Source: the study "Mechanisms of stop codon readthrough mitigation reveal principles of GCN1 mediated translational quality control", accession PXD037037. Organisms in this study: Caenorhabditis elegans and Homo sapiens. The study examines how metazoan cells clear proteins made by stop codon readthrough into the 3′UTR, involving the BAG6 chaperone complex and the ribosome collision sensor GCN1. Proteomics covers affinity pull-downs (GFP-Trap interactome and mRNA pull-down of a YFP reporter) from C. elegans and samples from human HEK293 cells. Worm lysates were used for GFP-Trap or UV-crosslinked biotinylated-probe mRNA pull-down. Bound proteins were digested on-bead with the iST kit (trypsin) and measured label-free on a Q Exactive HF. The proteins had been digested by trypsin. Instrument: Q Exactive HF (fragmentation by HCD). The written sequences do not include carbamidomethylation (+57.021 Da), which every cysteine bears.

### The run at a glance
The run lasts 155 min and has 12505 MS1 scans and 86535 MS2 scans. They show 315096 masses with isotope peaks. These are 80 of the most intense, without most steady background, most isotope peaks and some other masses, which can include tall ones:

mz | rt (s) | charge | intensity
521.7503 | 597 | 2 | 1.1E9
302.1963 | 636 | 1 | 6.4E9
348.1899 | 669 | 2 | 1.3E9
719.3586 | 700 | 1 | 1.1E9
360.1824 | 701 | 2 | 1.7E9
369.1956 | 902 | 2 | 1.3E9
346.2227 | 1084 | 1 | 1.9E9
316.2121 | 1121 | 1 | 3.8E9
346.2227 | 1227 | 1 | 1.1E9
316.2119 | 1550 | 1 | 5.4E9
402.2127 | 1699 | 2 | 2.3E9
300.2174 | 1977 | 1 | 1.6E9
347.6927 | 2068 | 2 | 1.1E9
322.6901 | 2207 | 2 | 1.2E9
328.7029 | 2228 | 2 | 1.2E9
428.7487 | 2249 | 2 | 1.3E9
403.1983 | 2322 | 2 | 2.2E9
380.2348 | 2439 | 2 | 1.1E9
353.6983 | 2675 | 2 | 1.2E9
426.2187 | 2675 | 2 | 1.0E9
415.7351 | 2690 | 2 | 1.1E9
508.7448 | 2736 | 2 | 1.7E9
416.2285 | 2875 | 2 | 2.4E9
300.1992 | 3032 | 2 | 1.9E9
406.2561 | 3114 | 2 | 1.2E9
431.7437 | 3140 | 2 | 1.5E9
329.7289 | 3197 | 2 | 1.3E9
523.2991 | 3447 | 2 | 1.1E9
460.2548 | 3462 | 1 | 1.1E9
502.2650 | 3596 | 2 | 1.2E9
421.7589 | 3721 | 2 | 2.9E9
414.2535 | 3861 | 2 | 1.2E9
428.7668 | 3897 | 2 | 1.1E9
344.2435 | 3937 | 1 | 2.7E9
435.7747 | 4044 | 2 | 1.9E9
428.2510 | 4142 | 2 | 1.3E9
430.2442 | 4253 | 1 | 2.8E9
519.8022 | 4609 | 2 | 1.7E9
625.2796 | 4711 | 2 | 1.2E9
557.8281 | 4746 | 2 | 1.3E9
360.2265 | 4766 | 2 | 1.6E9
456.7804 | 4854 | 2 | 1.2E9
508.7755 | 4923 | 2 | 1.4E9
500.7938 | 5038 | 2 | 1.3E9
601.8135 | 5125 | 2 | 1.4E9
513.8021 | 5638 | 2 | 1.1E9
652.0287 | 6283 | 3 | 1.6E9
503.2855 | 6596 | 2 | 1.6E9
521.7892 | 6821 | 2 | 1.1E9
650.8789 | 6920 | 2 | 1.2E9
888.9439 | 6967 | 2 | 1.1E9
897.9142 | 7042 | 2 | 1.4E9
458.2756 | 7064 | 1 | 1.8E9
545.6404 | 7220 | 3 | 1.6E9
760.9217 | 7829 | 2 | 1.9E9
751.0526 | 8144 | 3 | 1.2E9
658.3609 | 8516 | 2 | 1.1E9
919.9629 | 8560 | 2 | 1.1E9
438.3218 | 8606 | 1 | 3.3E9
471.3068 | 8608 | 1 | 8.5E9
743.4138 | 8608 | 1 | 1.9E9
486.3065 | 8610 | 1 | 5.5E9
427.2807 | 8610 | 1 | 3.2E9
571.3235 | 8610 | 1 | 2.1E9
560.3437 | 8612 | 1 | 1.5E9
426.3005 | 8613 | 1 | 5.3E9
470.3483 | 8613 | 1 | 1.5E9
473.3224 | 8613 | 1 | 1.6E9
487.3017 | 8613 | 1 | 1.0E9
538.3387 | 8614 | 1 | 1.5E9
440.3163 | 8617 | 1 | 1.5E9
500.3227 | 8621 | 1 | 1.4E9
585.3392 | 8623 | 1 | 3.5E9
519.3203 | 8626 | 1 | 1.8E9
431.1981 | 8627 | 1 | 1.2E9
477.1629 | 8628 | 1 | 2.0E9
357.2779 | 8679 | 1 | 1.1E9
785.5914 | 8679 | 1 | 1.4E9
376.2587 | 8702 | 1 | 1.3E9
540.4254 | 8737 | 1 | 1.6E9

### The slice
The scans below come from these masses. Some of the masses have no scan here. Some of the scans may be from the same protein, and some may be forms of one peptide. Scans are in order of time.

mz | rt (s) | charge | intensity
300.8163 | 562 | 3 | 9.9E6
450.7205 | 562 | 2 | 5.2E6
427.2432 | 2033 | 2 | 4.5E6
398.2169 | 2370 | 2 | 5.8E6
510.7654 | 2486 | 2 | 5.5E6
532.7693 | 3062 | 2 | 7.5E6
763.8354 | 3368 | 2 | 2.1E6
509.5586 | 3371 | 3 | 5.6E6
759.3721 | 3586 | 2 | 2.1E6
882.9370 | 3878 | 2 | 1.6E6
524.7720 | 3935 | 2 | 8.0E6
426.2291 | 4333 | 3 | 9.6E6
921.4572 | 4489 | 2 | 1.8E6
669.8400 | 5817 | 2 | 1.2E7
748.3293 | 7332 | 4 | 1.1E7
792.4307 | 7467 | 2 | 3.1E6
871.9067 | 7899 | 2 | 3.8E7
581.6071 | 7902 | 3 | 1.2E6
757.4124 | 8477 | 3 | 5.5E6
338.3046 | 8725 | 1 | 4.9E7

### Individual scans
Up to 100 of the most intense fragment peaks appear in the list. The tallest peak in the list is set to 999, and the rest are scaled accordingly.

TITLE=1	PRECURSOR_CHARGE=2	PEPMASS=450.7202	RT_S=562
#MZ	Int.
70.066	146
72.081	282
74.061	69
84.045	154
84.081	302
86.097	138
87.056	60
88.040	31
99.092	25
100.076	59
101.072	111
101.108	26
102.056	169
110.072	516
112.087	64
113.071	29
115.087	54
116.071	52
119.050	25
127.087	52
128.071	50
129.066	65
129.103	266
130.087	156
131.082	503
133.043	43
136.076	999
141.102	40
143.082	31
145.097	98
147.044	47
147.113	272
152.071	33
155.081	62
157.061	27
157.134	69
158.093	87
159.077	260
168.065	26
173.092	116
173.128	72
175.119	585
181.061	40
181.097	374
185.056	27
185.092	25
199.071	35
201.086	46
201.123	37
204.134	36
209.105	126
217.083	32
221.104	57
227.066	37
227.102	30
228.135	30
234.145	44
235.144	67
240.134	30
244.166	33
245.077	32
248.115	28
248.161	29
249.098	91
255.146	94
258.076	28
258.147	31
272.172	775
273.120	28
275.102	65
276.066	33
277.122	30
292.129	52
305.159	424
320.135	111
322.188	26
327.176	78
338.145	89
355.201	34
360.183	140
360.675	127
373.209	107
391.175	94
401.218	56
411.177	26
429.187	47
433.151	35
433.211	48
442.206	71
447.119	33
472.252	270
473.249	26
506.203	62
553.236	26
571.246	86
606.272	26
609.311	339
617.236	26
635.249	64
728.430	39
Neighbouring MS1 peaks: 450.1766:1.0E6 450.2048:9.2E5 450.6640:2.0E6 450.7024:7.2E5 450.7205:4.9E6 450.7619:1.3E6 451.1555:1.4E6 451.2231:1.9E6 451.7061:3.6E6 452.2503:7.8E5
Top candidate: YQHAEPR
Match confidence: very strong
From: AMP deaminase (ampd-1, A0A2C9C377)
Fragment annotation:
- 70.066: immonium P
- 84.045: immonium E-18
- 101.072: immonium Q
- 102.056: immonium E
- 110.072: immonium H
- 112.087: immonium R-17
- 136.076: immonium Y
- 158.093: y1-17
- 173.092: AE-28 internal
- 175.119: y1
- 201.086: AE internal
- 209.105: HA internal
- 227.102: EP internal
- 255.146: y2-17
- 272.172: y2
- 275.102: b2-17
- 292.129: b2
- 305.159: y5^2+
- 320.135: HAE-18 internal
- 338.145: HAE internal
- 360.183: y6-18^2+
- 360.675: y6-17^2+
- 401.218: y3
- 411.177: b3-18
- 429.187: b3
- 442.206: p-17^2+
- 472.252: y4
- 609.311: y5

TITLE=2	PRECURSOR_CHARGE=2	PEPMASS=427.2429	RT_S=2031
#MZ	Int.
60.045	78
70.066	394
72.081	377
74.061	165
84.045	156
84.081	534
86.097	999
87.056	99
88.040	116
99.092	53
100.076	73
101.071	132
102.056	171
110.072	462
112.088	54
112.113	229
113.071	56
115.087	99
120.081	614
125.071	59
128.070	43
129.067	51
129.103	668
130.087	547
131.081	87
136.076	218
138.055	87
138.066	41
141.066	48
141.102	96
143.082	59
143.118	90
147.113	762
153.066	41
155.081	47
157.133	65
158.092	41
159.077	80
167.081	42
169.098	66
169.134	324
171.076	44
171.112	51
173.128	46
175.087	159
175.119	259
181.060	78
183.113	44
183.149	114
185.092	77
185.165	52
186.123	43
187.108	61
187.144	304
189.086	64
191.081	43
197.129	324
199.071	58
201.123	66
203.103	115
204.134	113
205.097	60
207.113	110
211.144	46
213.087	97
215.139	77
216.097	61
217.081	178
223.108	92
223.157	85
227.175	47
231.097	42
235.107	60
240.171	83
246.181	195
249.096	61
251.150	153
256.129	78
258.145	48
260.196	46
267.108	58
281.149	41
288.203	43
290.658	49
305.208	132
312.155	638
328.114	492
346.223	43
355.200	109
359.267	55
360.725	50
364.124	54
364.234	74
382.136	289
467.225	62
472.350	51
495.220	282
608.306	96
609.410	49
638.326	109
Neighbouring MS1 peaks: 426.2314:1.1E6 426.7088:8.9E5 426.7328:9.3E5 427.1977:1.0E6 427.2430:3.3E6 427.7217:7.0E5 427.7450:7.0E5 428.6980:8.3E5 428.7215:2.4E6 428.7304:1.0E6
Top candidate: unidentified

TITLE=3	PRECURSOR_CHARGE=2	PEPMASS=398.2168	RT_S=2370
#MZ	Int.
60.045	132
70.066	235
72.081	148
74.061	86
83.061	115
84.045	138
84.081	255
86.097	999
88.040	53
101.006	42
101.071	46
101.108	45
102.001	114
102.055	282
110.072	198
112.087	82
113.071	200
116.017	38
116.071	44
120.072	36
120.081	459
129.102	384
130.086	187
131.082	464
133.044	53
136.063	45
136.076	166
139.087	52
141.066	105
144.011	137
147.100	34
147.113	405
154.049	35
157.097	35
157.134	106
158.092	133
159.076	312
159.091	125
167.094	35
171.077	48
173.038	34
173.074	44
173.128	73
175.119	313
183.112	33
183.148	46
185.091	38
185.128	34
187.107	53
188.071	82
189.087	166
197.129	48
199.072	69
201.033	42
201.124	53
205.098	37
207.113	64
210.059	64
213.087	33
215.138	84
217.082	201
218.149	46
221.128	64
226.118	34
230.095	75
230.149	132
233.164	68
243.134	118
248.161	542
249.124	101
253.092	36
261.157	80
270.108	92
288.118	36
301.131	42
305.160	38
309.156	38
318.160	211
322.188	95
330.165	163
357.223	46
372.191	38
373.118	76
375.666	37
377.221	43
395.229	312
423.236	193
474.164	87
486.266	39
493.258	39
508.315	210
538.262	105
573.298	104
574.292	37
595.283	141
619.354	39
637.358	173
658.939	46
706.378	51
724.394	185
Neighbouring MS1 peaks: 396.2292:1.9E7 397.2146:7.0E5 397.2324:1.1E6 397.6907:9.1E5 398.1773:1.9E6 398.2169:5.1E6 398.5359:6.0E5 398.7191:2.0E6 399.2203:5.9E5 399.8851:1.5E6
Top candidate: ASELFTK
Match confidence: very strong
From: Signal recognition particle 54 kDa protein (CELE_F21D5.7, G5EE80)
Fragment annotation:
- 60.045: immonium S
- 74.061: immonium T
- 84.045: immonium E-18
- 84.081: immonium K-17
- 86.097: immonium L/I
- 101.108: immonium K
- 102.055: immonium E
- 120.081: immonium F
- 129.102: y1-18
- 130.086: y1-17
- 131.082: a2
- 141.066: b2-18
- 147.113: y1
- 159.076: b2
- 230.149: y2-18
- 248.161: y2
- 270.108: b3-18
- 288.118: b3
- 330.165: SEL internal
- 377.221: y3-18
- 395.229: y3
- 508.315: y4
- 637.358: y5
- 706.378: y6-18
- 724.394: y6

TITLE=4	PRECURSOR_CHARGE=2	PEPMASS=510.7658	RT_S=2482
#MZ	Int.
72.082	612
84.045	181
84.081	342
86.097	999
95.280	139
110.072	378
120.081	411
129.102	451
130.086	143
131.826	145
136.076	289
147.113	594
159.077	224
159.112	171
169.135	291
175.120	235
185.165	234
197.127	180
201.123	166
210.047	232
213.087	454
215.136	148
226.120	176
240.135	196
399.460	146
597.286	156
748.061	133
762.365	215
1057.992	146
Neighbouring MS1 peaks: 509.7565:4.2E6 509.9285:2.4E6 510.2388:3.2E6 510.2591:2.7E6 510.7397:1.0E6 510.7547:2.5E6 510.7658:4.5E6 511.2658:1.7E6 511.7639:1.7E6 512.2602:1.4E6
Top candidate: no confident match

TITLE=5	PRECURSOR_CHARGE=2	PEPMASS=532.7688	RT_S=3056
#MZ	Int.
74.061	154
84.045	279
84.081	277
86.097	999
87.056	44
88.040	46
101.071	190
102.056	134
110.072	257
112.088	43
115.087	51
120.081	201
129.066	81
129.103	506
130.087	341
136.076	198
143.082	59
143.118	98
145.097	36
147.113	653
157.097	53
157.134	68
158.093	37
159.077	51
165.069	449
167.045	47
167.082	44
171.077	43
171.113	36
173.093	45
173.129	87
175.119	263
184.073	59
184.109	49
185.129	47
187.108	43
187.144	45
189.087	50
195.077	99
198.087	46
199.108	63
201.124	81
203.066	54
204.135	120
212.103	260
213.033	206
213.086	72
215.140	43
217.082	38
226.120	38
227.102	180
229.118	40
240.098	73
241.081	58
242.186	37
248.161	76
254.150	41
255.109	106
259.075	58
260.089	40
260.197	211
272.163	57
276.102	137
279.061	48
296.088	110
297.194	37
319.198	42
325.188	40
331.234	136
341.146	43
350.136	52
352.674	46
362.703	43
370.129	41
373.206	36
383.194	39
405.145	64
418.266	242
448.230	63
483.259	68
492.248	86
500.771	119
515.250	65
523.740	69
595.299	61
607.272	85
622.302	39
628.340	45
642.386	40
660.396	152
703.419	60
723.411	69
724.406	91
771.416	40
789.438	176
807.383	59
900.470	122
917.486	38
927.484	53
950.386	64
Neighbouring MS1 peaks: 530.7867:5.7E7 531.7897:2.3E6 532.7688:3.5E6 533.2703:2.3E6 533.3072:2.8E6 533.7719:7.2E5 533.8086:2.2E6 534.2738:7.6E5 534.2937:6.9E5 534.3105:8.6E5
Top candidate: M(ox)QEELSALK
Match confidence: very strong
From: Si:ch211-1a19.3 (CELE_T20F10.2, O18092)
Fragment annotation:
- 84.045: immonium E-18
- 84.081: immonium K-17
- 86.097: immonium L/I
- 101.071: immonium Q
- 102.056: immonium E
- 129.103: y1-18
- 130.087: y1-17
- 147.113: y1
- 201.124: y4-17^2+
- 212.103: b2-64
- 242.186: y2-18
- 254.150: LSA-18 internal
- 259.075: b2-17
- 260.197: y2
- 272.163: LSA internal
- 276.102: b2
- 331.234: y3
- 341.146: b3-64
- 405.145: b3
- 418.266: y4
- 500.771: p-64^2+
- 642.386: y6-18
- 660.396: y6
- 789.438: y7
- 900.470: y8-17
- 917.486: y8

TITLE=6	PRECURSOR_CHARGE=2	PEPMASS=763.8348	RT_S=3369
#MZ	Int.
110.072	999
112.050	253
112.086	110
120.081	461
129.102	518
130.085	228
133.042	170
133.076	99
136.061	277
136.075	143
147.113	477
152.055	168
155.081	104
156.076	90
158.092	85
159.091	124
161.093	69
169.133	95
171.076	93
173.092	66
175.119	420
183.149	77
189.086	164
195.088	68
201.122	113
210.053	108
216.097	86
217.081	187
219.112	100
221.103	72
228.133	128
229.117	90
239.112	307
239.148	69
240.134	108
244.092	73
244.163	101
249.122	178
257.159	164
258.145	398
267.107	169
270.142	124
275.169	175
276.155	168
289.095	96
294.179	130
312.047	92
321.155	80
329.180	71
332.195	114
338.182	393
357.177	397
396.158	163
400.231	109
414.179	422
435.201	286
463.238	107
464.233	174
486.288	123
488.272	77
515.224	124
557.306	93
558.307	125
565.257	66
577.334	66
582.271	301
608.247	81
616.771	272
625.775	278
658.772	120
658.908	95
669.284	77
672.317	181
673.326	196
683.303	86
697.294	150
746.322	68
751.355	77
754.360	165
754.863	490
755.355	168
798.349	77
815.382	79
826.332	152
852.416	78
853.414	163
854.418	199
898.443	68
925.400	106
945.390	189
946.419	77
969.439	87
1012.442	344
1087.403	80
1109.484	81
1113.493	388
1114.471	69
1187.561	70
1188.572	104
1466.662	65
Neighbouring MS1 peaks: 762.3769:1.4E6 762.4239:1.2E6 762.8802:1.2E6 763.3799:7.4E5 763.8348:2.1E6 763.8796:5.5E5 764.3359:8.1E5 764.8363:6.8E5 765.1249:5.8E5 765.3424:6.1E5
Top candidate: FEHTSVEDFCQK
Match confidence: very strong
From: Ubiquinone biosynthesis O-methyltransferase, mitochondrial (coq-3, O18235)
Fragment annotation:
- 110.072: immonium H
- 120.081: immonium F
- 129.102: y1-18
- 130.085: y1-17
- 133.042: immonium C(cam)
- 147.113: y1
- 249.122: a2
- 257.159: y2-18
- 258.145: y2-17
- 275.169: y2
- 414.179: b3
- 435.201: y3
- 515.224: b4
- 582.271: y4
- 616.771: y10-18^2+
- 625.775: y10^2+
- 683.303: b6-18
- 697.294: y5
- 826.332: y6
- 925.400: y7
- 945.390: b8
- 1012.442: y8
- 1113.493: y9

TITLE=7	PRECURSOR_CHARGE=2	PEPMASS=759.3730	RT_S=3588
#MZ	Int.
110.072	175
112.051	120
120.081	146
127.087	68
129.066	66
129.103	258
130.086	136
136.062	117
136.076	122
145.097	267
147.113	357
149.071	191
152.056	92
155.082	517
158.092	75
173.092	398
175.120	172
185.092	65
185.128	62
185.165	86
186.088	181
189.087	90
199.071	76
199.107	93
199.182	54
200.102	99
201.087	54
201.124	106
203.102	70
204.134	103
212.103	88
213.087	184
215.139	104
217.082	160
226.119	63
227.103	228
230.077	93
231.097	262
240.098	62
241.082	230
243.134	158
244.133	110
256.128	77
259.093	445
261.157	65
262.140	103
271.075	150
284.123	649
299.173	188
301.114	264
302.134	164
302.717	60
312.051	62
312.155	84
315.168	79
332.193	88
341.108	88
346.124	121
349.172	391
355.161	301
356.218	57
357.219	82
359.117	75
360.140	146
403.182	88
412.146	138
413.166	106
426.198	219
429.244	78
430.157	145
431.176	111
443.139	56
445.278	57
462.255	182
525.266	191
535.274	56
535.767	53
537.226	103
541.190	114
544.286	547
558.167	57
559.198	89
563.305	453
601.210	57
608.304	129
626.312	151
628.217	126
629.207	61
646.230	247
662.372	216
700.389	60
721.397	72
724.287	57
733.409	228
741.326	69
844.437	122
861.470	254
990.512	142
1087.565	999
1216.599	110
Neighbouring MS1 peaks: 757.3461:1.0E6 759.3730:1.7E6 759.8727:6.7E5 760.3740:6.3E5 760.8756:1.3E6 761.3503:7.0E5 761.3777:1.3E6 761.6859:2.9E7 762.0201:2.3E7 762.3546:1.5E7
Top candidate: ATEEPEQAVTISDK
Match confidence: very strong
From: Protein CDV3 homolog (CELE_F42A10.5, Q20310)
Fragment annotation:
- 129.103: y1-18
- 130.086: y1-17
- 145.097: a2
- 147.113: y1
- 155.082: b2-18
- 173.092: b2
- 199.107: EP-28 internal
- 200.102: QA internal
- 201.124: VT internal
- 203.102: TE-28 internal
- 213.087: TE-18 internal
- 215.139: TI internal
- 227.103: EP internal
- 231.097: TE internal
- 241.082: EE-18 internal
- 259.093: EE internal
- 262.140: y2
- 284.123: b3-18
- 299.173: QAV internal
- 302.134: b3
- 349.172: y3
- 355.161: PEQ internal
- 360.140: TEE internal
- 403.182: a4
- 413.166: b4-18
- 426.198: PEQA internal
- 431.176: b4
- 462.255: y4
- 525.266: PEQAV internal
- 535.274: y10-18^2+
- 535.767: y10-17^2+
- 544.286: y10^2+
- 563.305: y5
- 626.312: PEQAVT internal
- 662.372: y6
- 733.409: y7
- 844.437: y8-17
- 861.470: y8
- 990.512: y9
- 1087.565: y10
- 1216.599: y11

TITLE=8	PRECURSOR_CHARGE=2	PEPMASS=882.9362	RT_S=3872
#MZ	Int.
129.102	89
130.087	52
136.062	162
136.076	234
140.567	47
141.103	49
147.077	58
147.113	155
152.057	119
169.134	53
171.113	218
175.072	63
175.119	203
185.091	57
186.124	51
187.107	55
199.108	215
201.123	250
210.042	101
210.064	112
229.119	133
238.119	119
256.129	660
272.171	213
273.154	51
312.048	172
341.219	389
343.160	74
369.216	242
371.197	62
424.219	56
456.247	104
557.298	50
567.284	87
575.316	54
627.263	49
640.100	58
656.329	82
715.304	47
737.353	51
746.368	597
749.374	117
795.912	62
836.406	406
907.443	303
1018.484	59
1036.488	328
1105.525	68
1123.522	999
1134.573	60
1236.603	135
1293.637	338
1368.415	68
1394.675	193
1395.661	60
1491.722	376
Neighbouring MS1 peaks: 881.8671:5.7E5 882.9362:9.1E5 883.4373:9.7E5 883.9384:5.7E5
Top candidate: SSVPTGISEASSSTTTPR
Match confidence: very strong
From: BEN domain-containing protein (CELE_F12F6.1, G5EE62)
Fragment annotation:
- 147.077: a2
- 171.113: GI internal
- 175.072: b2
- 175.119: y1
- 187.107: SV internal
- 199.108: PT internal
- 201.123: IS internal
- 256.129: b3-18
- 272.171: y2
- 371.197: b4
- 456.247: PTGIS internal
- 557.298: y5-18
- 575.316: y5
- 737.353: y15-18^2+
- 746.368: y15^2+
- 749.374: y7
- 795.912: y16^2+
- 836.406: y8
- 907.443: y9
- 1018.484: y10-18
- 1036.488: y10
- 1105.525: y11-18
- 1123.522: y11
- 1236.603: y12
- 1293.637: y13
- 1394.675: y14
- 1491.722: y15

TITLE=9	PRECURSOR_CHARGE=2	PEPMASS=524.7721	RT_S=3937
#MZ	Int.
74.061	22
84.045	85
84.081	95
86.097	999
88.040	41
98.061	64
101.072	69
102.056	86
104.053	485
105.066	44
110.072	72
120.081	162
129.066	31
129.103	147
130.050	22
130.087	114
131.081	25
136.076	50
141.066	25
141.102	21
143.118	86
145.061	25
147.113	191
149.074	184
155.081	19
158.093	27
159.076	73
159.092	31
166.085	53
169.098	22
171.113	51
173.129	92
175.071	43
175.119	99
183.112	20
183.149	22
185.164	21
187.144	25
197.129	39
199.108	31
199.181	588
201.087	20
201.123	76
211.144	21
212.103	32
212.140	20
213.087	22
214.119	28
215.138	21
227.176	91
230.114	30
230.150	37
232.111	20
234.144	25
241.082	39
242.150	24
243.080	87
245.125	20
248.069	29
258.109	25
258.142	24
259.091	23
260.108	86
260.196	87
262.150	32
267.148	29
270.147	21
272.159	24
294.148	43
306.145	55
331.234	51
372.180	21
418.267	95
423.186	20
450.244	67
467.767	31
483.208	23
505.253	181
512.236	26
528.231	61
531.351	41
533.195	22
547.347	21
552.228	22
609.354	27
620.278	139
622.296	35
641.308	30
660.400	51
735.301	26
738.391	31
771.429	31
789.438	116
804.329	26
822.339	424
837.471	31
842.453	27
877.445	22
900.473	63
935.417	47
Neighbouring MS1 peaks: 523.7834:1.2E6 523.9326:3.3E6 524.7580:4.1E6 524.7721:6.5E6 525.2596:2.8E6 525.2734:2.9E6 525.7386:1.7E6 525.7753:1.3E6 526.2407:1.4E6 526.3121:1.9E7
Against scan 5, this peptide measures about 15.99 Da lighter. Shared peaks include scan 5's y1, y2, y3, y4, y6 and y7. Moved by the same mass: that scan's b2 to 260.108.
Top candidate: MQEELSALK
Match confidence: very strong
From: Si:ch211-1a19.3 (CELE_T20F10.2, O18092)
Fragment annotation:
- 84.045: immonium E-18
- 84.081: immonium K-17
- 86.097: immonium L/I
- 101.072: immonium Q
- 102.056: immonium E
- 104.053: immonium M
- 129.103: y1-18
- 130.087: y1-17
- 147.113: y1
- 201.123: y4-17^2+
- 232.111: a2
- 243.080: b2-17
- 260.108: b2
- 260.196: y2
- 272.159: LSA internal
- 331.234: y3
- 372.180: EEL internal
- 418.267: y4
- 450.244: y8-18^2+
- 531.351: y5
- 660.400: y6
- 771.429: y7-18
- 789.438: y7
- 900.473: y8-17

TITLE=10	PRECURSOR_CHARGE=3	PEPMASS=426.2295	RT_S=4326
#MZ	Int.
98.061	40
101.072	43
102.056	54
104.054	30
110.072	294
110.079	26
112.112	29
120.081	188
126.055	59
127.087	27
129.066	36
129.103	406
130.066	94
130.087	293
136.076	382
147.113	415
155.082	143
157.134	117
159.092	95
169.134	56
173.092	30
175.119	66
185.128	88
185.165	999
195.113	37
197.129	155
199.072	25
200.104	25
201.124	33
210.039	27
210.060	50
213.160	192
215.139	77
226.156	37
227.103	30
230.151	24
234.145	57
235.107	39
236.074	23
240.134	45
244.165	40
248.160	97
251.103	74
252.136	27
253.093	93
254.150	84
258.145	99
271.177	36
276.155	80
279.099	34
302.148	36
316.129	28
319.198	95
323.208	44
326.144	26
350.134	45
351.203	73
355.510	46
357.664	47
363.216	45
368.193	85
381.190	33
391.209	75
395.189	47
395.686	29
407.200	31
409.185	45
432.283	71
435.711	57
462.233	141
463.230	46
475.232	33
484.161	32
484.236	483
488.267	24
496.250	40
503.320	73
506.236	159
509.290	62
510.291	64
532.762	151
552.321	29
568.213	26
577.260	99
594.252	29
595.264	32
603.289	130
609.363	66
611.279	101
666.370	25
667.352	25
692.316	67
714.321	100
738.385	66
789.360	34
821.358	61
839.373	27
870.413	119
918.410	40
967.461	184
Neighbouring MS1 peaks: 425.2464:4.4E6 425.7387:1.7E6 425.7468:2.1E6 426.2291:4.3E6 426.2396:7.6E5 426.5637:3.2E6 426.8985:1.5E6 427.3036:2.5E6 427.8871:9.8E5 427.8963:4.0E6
Top candidate: IVPPGVHDWEK
Match confidence: very strong
From: Ubiquinone biosynthesis O-methyltransferase, mitochondrial (coq-3, O18235)
Fragment annotation:
- 102.056: immonium E
- 110.072: immonium H
- 127.087: PG-28 internal
- 129.103: y1-18
- 130.066: y2-17^2+
- 130.087: y1-17
- 147.113: y1
- 155.082: PG internal
- 159.092: immonium W
- 169.134: VP-28 internal
- 185.165: a2
- 195.113: PP internal
- 197.129: VP internal
- 213.160: b2
- 252.136: PPG internal
- 253.093: HD internal
- 254.150: PGV internal
- 258.145: y2-18
- 276.155: y2
- 316.129: WE internal
- 351.203: VPPG internal
- 355.510: y9^3+
- 357.664: y5^2+
- 391.209: PGVH internal
- 407.200: y6^2+
- 409.185: GVHD internal
- 435.711: y7^2+
- 462.233: y3
- 475.232: y8-18^2+
- 484.236: y8^2+
- 506.236: PGVHD internal
- 532.762: y9^2+
- 568.213: HDWE internal
- 577.260: y4
- 603.289: PPGVHD internal
- 692.316: PGVHDW internal
- 714.321: y5
- 870.413: y7
- 967.461: y8

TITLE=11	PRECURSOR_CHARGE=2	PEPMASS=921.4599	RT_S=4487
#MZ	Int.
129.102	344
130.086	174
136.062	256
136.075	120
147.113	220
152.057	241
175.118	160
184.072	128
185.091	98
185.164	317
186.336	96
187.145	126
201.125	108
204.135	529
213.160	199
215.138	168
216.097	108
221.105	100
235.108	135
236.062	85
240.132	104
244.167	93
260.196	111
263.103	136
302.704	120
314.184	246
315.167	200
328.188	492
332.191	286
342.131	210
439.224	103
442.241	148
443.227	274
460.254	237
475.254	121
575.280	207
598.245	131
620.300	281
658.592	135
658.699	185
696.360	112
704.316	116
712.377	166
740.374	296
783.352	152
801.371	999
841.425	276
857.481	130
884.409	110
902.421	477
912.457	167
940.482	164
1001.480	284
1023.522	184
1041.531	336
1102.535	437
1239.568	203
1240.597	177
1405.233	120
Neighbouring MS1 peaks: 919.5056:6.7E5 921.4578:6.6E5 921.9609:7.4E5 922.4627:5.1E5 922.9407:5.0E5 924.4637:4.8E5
Top candidate: VLDFQHTVTPEDQQGK
Match confidence: very strong
From: Protein NATD1 (CELE_ZK1098.11, G5EE42)
Fragment annotation:
- 129.102: y1-18
- 130.086: y1-17
- 147.113: y1
- 185.164: a2
- 201.125: TV internal
- 204.135: y2
- 213.160: b2
- 235.108: DF-28 internal
- 263.103: DF internal
- 314.184: y3-18
- 315.167: y3-17
- 328.188: b3
- 332.191: y3
- 342.131: PED internal
- 442.241: y4-18
- 443.227: y4-17
- 460.254: y4
- 475.254: b4
- 575.280: y5
- 598.245: PEDQQ internal
- 620.300: y11^2+
- 704.316: y6
- 712.377: a6
- 740.374: b6
- 783.352: y7-18
- 801.371: y7
- 841.425: b7
- 884.409: y8-18
- 902.421: y8
- 912.457: p-18^2+
- 940.482: b8
- 1001.480: y9
- 1023.522: b9-18
- 1041.531: b9
- 1102.535: y10

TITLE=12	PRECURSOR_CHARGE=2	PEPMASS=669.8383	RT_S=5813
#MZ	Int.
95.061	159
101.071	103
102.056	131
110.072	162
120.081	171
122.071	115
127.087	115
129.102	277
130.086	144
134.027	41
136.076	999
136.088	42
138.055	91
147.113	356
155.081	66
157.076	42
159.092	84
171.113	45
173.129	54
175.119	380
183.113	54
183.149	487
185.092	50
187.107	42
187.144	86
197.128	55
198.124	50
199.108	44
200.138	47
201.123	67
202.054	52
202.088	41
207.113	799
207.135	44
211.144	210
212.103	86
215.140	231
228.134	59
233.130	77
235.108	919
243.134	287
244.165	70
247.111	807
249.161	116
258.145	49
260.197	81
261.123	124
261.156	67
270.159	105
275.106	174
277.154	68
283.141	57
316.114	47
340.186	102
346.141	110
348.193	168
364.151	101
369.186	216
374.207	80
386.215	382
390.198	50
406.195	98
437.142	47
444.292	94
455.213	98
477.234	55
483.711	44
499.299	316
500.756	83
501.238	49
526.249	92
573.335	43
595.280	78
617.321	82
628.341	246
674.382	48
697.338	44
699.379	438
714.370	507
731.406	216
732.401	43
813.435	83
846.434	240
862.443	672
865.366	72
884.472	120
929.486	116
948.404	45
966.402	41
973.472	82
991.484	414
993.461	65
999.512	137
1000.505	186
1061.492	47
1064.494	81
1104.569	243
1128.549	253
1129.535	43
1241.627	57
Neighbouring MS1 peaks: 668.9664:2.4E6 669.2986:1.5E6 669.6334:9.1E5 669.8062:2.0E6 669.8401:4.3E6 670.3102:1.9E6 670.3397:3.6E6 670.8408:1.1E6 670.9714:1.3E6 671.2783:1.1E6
Top candidate: AYLEYAELPNR
Match confidence: very strong
From: Protein NATD1 (CELE_ZK1098.11, G5EE42)
Fragment annotation:
- 102.056: immonium E
- 136.076: immonium Y
- 175.119: y1
- 207.113: a2
- 235.108: b2
- 340.186: ELP internal
- 346.141: EYA-18 internal
- 348.193: b3
- 364.151: EYA internal
- 369.186: y3-17
- 386.215: y3
- 406.195: YLE internal
- 477.234: b4
- 499.299: y4
- 628.341: y5
- 699.379: y6
- 862.443: y7
- 973.472: y8-18
- 991.484: y8
- 1104.569: y9

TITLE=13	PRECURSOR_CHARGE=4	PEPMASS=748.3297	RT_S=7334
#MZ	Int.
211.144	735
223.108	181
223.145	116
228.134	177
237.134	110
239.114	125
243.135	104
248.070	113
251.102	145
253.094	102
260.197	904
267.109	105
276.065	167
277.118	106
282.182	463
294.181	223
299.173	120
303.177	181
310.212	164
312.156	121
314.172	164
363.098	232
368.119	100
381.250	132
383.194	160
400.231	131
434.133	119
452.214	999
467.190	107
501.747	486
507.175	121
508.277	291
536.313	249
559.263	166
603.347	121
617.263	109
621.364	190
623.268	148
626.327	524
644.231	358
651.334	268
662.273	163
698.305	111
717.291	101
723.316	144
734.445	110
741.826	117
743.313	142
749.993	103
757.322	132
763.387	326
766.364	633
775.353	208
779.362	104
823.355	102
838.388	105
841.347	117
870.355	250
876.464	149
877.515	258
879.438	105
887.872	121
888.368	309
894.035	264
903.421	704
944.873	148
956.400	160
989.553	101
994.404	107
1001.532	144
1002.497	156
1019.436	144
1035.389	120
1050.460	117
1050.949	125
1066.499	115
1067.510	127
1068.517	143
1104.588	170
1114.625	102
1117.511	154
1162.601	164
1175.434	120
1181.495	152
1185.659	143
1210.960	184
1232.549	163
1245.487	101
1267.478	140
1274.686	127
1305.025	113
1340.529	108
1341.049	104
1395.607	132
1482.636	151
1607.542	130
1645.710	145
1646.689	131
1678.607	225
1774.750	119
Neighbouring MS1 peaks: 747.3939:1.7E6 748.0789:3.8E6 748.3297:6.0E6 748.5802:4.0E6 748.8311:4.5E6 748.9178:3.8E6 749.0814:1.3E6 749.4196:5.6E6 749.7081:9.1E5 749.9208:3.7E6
Top candidate: VPIASCDFSTHEYSYDDVHDDFELK with an M+1 precursor
Match confidence: very strong
From: Putative glucosylceramidase 3 (gba-3, G5ECR8)
Fragment annotation:
- 260.197: y2
- 282.182: PIA internal
- 310.212: b3
- 363.098: SCD internal
- 368.119: HDD internal
- 381.250: b4
- 434.133: ASCD internal
- 452.214: y7^2+
- 467.190: DDVH internal
- 501.747: y8^2+
- 507.175: DDFE internal
- 536.313: y4
- 559.263: y9^2+
- 651.334: y5
- 698.305: y11^2+
- 741.826: y12^2+
- 766.364: y6
- 823.355: y13^2+
- 841.347: y20^3+
- 870.355: y21^3+
- 887.872: y14^2+
- 888.368: y14^2+ M+1
- 894.035: y22^3+
- 903.421: y7
- 956.400: y15^2+
- 994.404: b17^2+
- 1002.497: y8
- 1050.460: y17^2+
- 1117.511: y9
- 1181.495: y19^2+
- 1232.549: y10
- 1305.025: y21^2+
- 1340.529: y22^2+
- 1395.607: y11
- 1482.636: y12
- 1645.710: y13
- 1774.750: y14

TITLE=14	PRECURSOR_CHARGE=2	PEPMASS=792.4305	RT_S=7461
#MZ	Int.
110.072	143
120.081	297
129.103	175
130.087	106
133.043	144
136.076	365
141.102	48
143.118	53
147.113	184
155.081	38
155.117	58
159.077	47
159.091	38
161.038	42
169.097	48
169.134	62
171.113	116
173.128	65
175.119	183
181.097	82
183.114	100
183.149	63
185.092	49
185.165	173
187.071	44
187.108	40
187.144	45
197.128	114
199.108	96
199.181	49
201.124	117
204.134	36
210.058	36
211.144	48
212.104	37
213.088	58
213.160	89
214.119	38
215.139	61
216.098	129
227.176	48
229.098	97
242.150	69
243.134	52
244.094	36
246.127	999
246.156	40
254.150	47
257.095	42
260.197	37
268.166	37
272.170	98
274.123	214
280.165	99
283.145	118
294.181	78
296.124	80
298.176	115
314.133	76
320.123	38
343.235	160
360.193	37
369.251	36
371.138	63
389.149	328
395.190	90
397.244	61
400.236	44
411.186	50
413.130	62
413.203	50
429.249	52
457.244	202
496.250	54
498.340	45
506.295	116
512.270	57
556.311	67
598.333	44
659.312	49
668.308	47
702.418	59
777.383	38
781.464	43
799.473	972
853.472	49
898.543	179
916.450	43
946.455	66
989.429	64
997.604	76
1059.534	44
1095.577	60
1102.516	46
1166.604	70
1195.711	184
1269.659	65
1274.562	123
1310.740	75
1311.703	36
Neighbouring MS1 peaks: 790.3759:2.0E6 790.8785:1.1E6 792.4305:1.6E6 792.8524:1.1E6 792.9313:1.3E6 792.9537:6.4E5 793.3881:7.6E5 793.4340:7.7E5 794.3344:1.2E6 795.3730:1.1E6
Top candidate: CIDPTVVPPVYPVK
Match confidence: very strong
From: ET module (gfi-1, Q94246)
Fragment annotation:
- 129.103: y1-18
- 130.087: y1-17
- 133.043: a1
- 136.076: immonium Y
- 147.113: y1
- 169.134: VP-28 internal
- 171.113: PT-28 internal
- 173.128: TV-28 internal
- 181.097: PT-18 internal
- 183.114: TV-18 internal
- 185.092: DP-28 internal
- 197.128: VP internal
- 199.108: PT internal
- 201.124: TV internal
- 213.088: DP internal
- 246.127: a2
- 274.123: b2
- 280.165: PTV-18 internal
- 294.181: VPP internal
- 296.124: DPT-18 internal
- 298.176: PTV internal
- 314.133: DPT internal
- 343.235: y3
- 360.193: PVY internal
- 371.138: b3-18
- 389.149: b3
- 397.244: PTVV internal
- 400.236: y7^2+
- 413.203: DPTV internal
- 457.244: PPVY internal
- 506.295: y4
- 556.311: PVYPV internal
- 668.308: b6-18
- 702.418: y6
- 799.473: y7
- 898.543: y8
- 997.604: y9
- 1195.711: y11
- 1310.740: y12

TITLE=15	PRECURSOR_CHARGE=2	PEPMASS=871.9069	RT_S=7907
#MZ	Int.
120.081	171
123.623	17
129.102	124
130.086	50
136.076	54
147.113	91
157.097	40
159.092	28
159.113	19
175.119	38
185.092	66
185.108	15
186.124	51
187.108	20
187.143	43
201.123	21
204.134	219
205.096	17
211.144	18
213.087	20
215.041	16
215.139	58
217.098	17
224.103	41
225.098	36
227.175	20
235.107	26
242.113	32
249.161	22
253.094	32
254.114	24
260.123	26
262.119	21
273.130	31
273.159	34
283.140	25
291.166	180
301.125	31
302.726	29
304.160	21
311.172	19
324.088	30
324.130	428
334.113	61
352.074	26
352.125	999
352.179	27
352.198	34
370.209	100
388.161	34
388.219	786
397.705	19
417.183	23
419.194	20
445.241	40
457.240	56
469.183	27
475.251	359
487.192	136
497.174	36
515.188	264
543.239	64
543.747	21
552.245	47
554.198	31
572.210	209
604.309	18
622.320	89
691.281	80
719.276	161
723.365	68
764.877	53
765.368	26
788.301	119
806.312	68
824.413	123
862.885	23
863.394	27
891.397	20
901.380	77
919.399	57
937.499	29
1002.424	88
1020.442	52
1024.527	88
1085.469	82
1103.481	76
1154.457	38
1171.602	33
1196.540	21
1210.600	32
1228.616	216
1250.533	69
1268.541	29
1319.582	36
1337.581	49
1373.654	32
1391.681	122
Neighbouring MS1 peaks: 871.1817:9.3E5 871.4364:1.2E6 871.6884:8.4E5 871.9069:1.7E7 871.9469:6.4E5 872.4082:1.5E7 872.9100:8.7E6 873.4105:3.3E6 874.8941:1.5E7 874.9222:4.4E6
Top candidate: (ac)-GDHYGFSLTTFSPSGK
Match confidence: very strong
From: Proteasome subunit alpha type-2 (pas-2, Q27488)
Fragment annotation:
- 120.081: immonium F
- 129.102: y1-18
- 130.086: y1-17
- 136.076: immonium Y
- 147.113: y1
- 157.097: SP-28 internal
- 185.092: SP internal
- 186.124: y2-18
- 187.108: y2-17
- 187.143: LT-28 internal
- 201.123: SL internal
- 204.134: y2
- 205.096: GF internal
- 215.139: LT internal
- 217.098: FS-18 internal
- 224.103: PSG-18 internal
- 225.098: DH-28 internal
- 235.107: FS internal
- 242.113: PSG internal
- 253.094: DH internal
- 273.159: y3-18
- 291.166: y3
- 324.130: a3
- 334.113: b3-18
- 352.125: b3
- 370.209: y4-18
- 388.219: y4
- 419.194: FSPS internal
- 457.240: y5-18
- 475.251: y5
- 487.192: a4
- 497.174: b4-18
- 515.188: b4
- 552.245: b10-18^2+
- 554.198: b5-18
- 572.210: b5
- 604.309: y6-18
- 622.320: y6
- 691.281: a6
- 719.276: b6
- 723.365: y7
- 764.877: y14^2+
- 788.301: b7-18
- 806.312: b7
- 824.413: y8
- 863.394: p-17^2+
- 891.397: a8
- 901.380: b8-18
- 919.399: b8
- 937.499: y9
- 1002.424: b9-18
- 1020.442: b9
- 1024.527: y10
- 1103.481: b10-18
- 1171.602: y11
- 1210.600: y12-18
- 1228.616: y12
- 1337.581: b12-18
- 1391.681: y13

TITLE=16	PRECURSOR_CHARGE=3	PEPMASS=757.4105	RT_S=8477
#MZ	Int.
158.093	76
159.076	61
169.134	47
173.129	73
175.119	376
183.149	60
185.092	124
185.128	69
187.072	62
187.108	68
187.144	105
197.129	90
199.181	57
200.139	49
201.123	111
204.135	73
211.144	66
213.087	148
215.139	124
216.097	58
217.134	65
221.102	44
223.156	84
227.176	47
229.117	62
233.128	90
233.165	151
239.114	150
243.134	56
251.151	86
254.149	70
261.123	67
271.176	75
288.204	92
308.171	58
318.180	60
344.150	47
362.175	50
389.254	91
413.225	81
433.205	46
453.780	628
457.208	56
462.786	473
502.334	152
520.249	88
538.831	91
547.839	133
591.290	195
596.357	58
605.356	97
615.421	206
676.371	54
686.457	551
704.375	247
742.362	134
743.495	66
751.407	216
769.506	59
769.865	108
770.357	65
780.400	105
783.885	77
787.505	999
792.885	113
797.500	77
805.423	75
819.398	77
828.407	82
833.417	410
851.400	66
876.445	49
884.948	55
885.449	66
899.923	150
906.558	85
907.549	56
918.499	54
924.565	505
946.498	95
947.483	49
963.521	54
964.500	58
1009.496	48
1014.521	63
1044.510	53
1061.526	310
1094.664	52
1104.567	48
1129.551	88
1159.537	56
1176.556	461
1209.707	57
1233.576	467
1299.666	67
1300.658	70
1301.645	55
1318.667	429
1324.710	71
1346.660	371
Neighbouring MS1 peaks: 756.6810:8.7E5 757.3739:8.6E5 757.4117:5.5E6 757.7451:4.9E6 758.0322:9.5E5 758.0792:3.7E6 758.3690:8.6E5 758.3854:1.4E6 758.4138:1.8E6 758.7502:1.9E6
Top candidate: RFSEALELDDGIHTALLTLR
Match confidence: very strong
From: Proteasome subunit alpha type-2 (pas-2, Q27488)
Fragment annotation:
- 158.093: y1-17
- 175.119: y1
- 185.128: AL internal
- 187.144: LT-28 internal
- 197.129: LT-18 internal
- 199.181: LL-28 internal
- 201.123: LD-28 internal
- 215.139: LT internal
- 221.102: HT-18 internal
- 223.156: IH-28 internal
- 227.176: LL internal
- 229.117: LD internal
- 239.114: HT internal
- 243.134: LE internal
- 251.151: IH internal
- 271.176: y2-17
- 288.204: y2
- 308.171: GIH internal
- 389.254: y3
- 453.780: y8-18^2+
- 462.786: y8^2+
- 502.334: y4
- 520.249: b4
- 538.831: y10-18^2+
- 547.839: y10^2+
- 591.290: b5
- 605.356: y11^2+
- 615.421: y5
- 686.457: y6
- 704.375: b6
- 742.362: b13^2+
- 751.407: p-18^3+
- 783.885: b14-18^2+
- 787.505: y7
- 792.885: b14^2+
- 805.423: a7
- 819.398: b15-18^2+
- 828.407: b15^2+
- 833.417: b7
- 876.445: b16-17^2+
- 884.948: b16^2+
- 885.449: b16^2+ M+1
- 906.558: y8-18
- 907.549: y8-17
- 918.499: a8
- 924.565: y8
- 946.498: b8
- 1044.510: b9-17
- 1061.526: b9
- 1094.664: y10
- 1159.537: b10-17
- 1176.556: b10
- 1209.707: y11
- 1233.576: b11
- 1318.667: a12
- 1324.710: y12
- 1346.660: b12

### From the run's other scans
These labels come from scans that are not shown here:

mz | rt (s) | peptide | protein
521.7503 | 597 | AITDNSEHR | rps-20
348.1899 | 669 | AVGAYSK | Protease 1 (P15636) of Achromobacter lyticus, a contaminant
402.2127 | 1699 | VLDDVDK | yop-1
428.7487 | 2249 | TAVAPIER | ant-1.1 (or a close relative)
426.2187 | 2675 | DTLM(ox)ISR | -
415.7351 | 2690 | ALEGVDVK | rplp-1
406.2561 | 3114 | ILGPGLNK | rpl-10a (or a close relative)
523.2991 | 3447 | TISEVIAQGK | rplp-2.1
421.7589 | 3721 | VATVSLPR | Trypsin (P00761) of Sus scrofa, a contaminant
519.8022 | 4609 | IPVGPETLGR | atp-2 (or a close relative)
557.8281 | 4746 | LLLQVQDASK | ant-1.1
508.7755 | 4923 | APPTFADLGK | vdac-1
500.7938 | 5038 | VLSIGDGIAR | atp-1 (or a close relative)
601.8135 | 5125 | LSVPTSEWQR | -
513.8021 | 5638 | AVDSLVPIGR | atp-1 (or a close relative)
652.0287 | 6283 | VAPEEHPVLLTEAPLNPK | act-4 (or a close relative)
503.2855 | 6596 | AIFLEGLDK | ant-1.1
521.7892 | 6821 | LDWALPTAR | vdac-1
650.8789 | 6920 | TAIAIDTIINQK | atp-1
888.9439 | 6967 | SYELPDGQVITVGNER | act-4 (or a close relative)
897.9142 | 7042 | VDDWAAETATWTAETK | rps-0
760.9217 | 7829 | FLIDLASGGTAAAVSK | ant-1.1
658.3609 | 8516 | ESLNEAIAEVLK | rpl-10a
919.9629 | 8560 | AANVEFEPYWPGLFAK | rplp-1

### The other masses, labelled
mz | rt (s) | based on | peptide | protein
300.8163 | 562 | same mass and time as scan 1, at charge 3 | YQHAEPR | ampd-1
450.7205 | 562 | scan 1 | YQHAEPR | ampd-1
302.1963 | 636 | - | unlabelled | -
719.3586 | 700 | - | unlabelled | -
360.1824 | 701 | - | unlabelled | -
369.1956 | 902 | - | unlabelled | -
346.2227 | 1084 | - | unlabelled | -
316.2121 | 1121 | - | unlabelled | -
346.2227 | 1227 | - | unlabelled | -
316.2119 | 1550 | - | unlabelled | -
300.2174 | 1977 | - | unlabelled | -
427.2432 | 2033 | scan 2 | unlabelled | -
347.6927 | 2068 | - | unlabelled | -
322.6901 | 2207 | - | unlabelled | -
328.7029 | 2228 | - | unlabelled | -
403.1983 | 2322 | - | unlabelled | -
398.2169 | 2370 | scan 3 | ASELFTK | Signal recognition particle 54 kDa protein (G5EE80)
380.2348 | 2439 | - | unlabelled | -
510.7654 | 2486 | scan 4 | unlabelled | -
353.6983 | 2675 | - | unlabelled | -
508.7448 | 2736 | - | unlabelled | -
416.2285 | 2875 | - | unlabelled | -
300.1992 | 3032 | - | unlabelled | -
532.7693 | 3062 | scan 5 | M(ox)QEELSALK | Si:ch211-1a19.3 (O18092)
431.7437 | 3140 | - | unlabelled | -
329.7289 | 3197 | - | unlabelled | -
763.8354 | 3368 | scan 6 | FEHTSVEDFCQK | coq-3
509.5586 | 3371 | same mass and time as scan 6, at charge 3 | FEHTSVEDFCQK | coq-3
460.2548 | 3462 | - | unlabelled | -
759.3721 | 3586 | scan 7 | ATEEPEQAVTISDK | Protein CDV3 homolog (Q20310)
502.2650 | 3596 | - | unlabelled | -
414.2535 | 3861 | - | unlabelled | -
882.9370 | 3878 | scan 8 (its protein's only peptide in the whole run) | SSVPTGISEASSSTTTPR | BEN domain-containing protein (G5EE62) (rests on one peptide)
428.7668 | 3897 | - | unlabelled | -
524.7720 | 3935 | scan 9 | MQEELSALK | Si:ch211-1a19.3 (O18092)
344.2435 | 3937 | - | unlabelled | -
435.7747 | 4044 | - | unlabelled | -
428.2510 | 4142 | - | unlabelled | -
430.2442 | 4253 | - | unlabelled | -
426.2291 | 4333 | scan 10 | IVPPGVHDWEK | coq-3
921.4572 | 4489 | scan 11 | VLDFQHTVTPEDQQGK | Protein NATD1 (G5EE42)
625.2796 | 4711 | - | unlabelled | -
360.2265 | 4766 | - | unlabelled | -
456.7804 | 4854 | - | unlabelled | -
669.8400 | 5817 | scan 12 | AYLEYAELPNR | Protein NATD1 (G5EE42)
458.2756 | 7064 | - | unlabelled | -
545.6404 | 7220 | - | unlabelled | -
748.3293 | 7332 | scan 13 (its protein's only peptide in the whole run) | VPIASCDFSTHEYSYDDVHDDFELK with an M+1 precursor | gba-3 (rests on one peptide)
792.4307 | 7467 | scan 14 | CIDPTVVPPVYPVK | gfi-1
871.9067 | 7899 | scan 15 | (ac)-GDHYGFSLTTFSPSGK | pas-2
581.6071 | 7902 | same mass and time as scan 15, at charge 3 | (ac)-GDHYGFSLTTFSPSGK | pas-2
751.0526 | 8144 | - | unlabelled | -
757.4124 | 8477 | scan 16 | RFSEALELDDGIHTALLTLR | pas-2
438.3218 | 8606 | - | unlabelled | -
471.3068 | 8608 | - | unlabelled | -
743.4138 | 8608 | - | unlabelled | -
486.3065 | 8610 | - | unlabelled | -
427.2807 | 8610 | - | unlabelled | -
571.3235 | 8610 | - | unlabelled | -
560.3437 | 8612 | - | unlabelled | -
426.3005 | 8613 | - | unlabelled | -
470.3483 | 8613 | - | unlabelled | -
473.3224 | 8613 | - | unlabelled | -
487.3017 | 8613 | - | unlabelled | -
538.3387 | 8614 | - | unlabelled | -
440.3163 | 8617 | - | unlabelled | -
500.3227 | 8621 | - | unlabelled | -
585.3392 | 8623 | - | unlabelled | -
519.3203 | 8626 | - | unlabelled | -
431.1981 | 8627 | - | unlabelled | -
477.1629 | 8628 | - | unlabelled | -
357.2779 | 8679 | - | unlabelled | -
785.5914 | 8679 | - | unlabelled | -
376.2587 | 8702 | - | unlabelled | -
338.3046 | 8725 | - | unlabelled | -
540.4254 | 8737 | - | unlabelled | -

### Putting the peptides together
- Scans 6 and 10: 2 peptides of Ubiquinone biosynthesis O-methyltransferase, mitochondrial (coq-3, O18235). These scans cover residues 133-144 and 208-218 of its 268 residues.
- Scans 11 and 12: 2 peptides of Protein NATD1 (CELE_ZK1098.11, G5EE42). These scans cover residues 24-50 of its 100 residues.
- Scans 15 and 16: 2 peptides of Proteasome subunit alpha type-2 (pas-2, Q27488). These scans cover residues 2-17 and 175-194 of its 231 residues.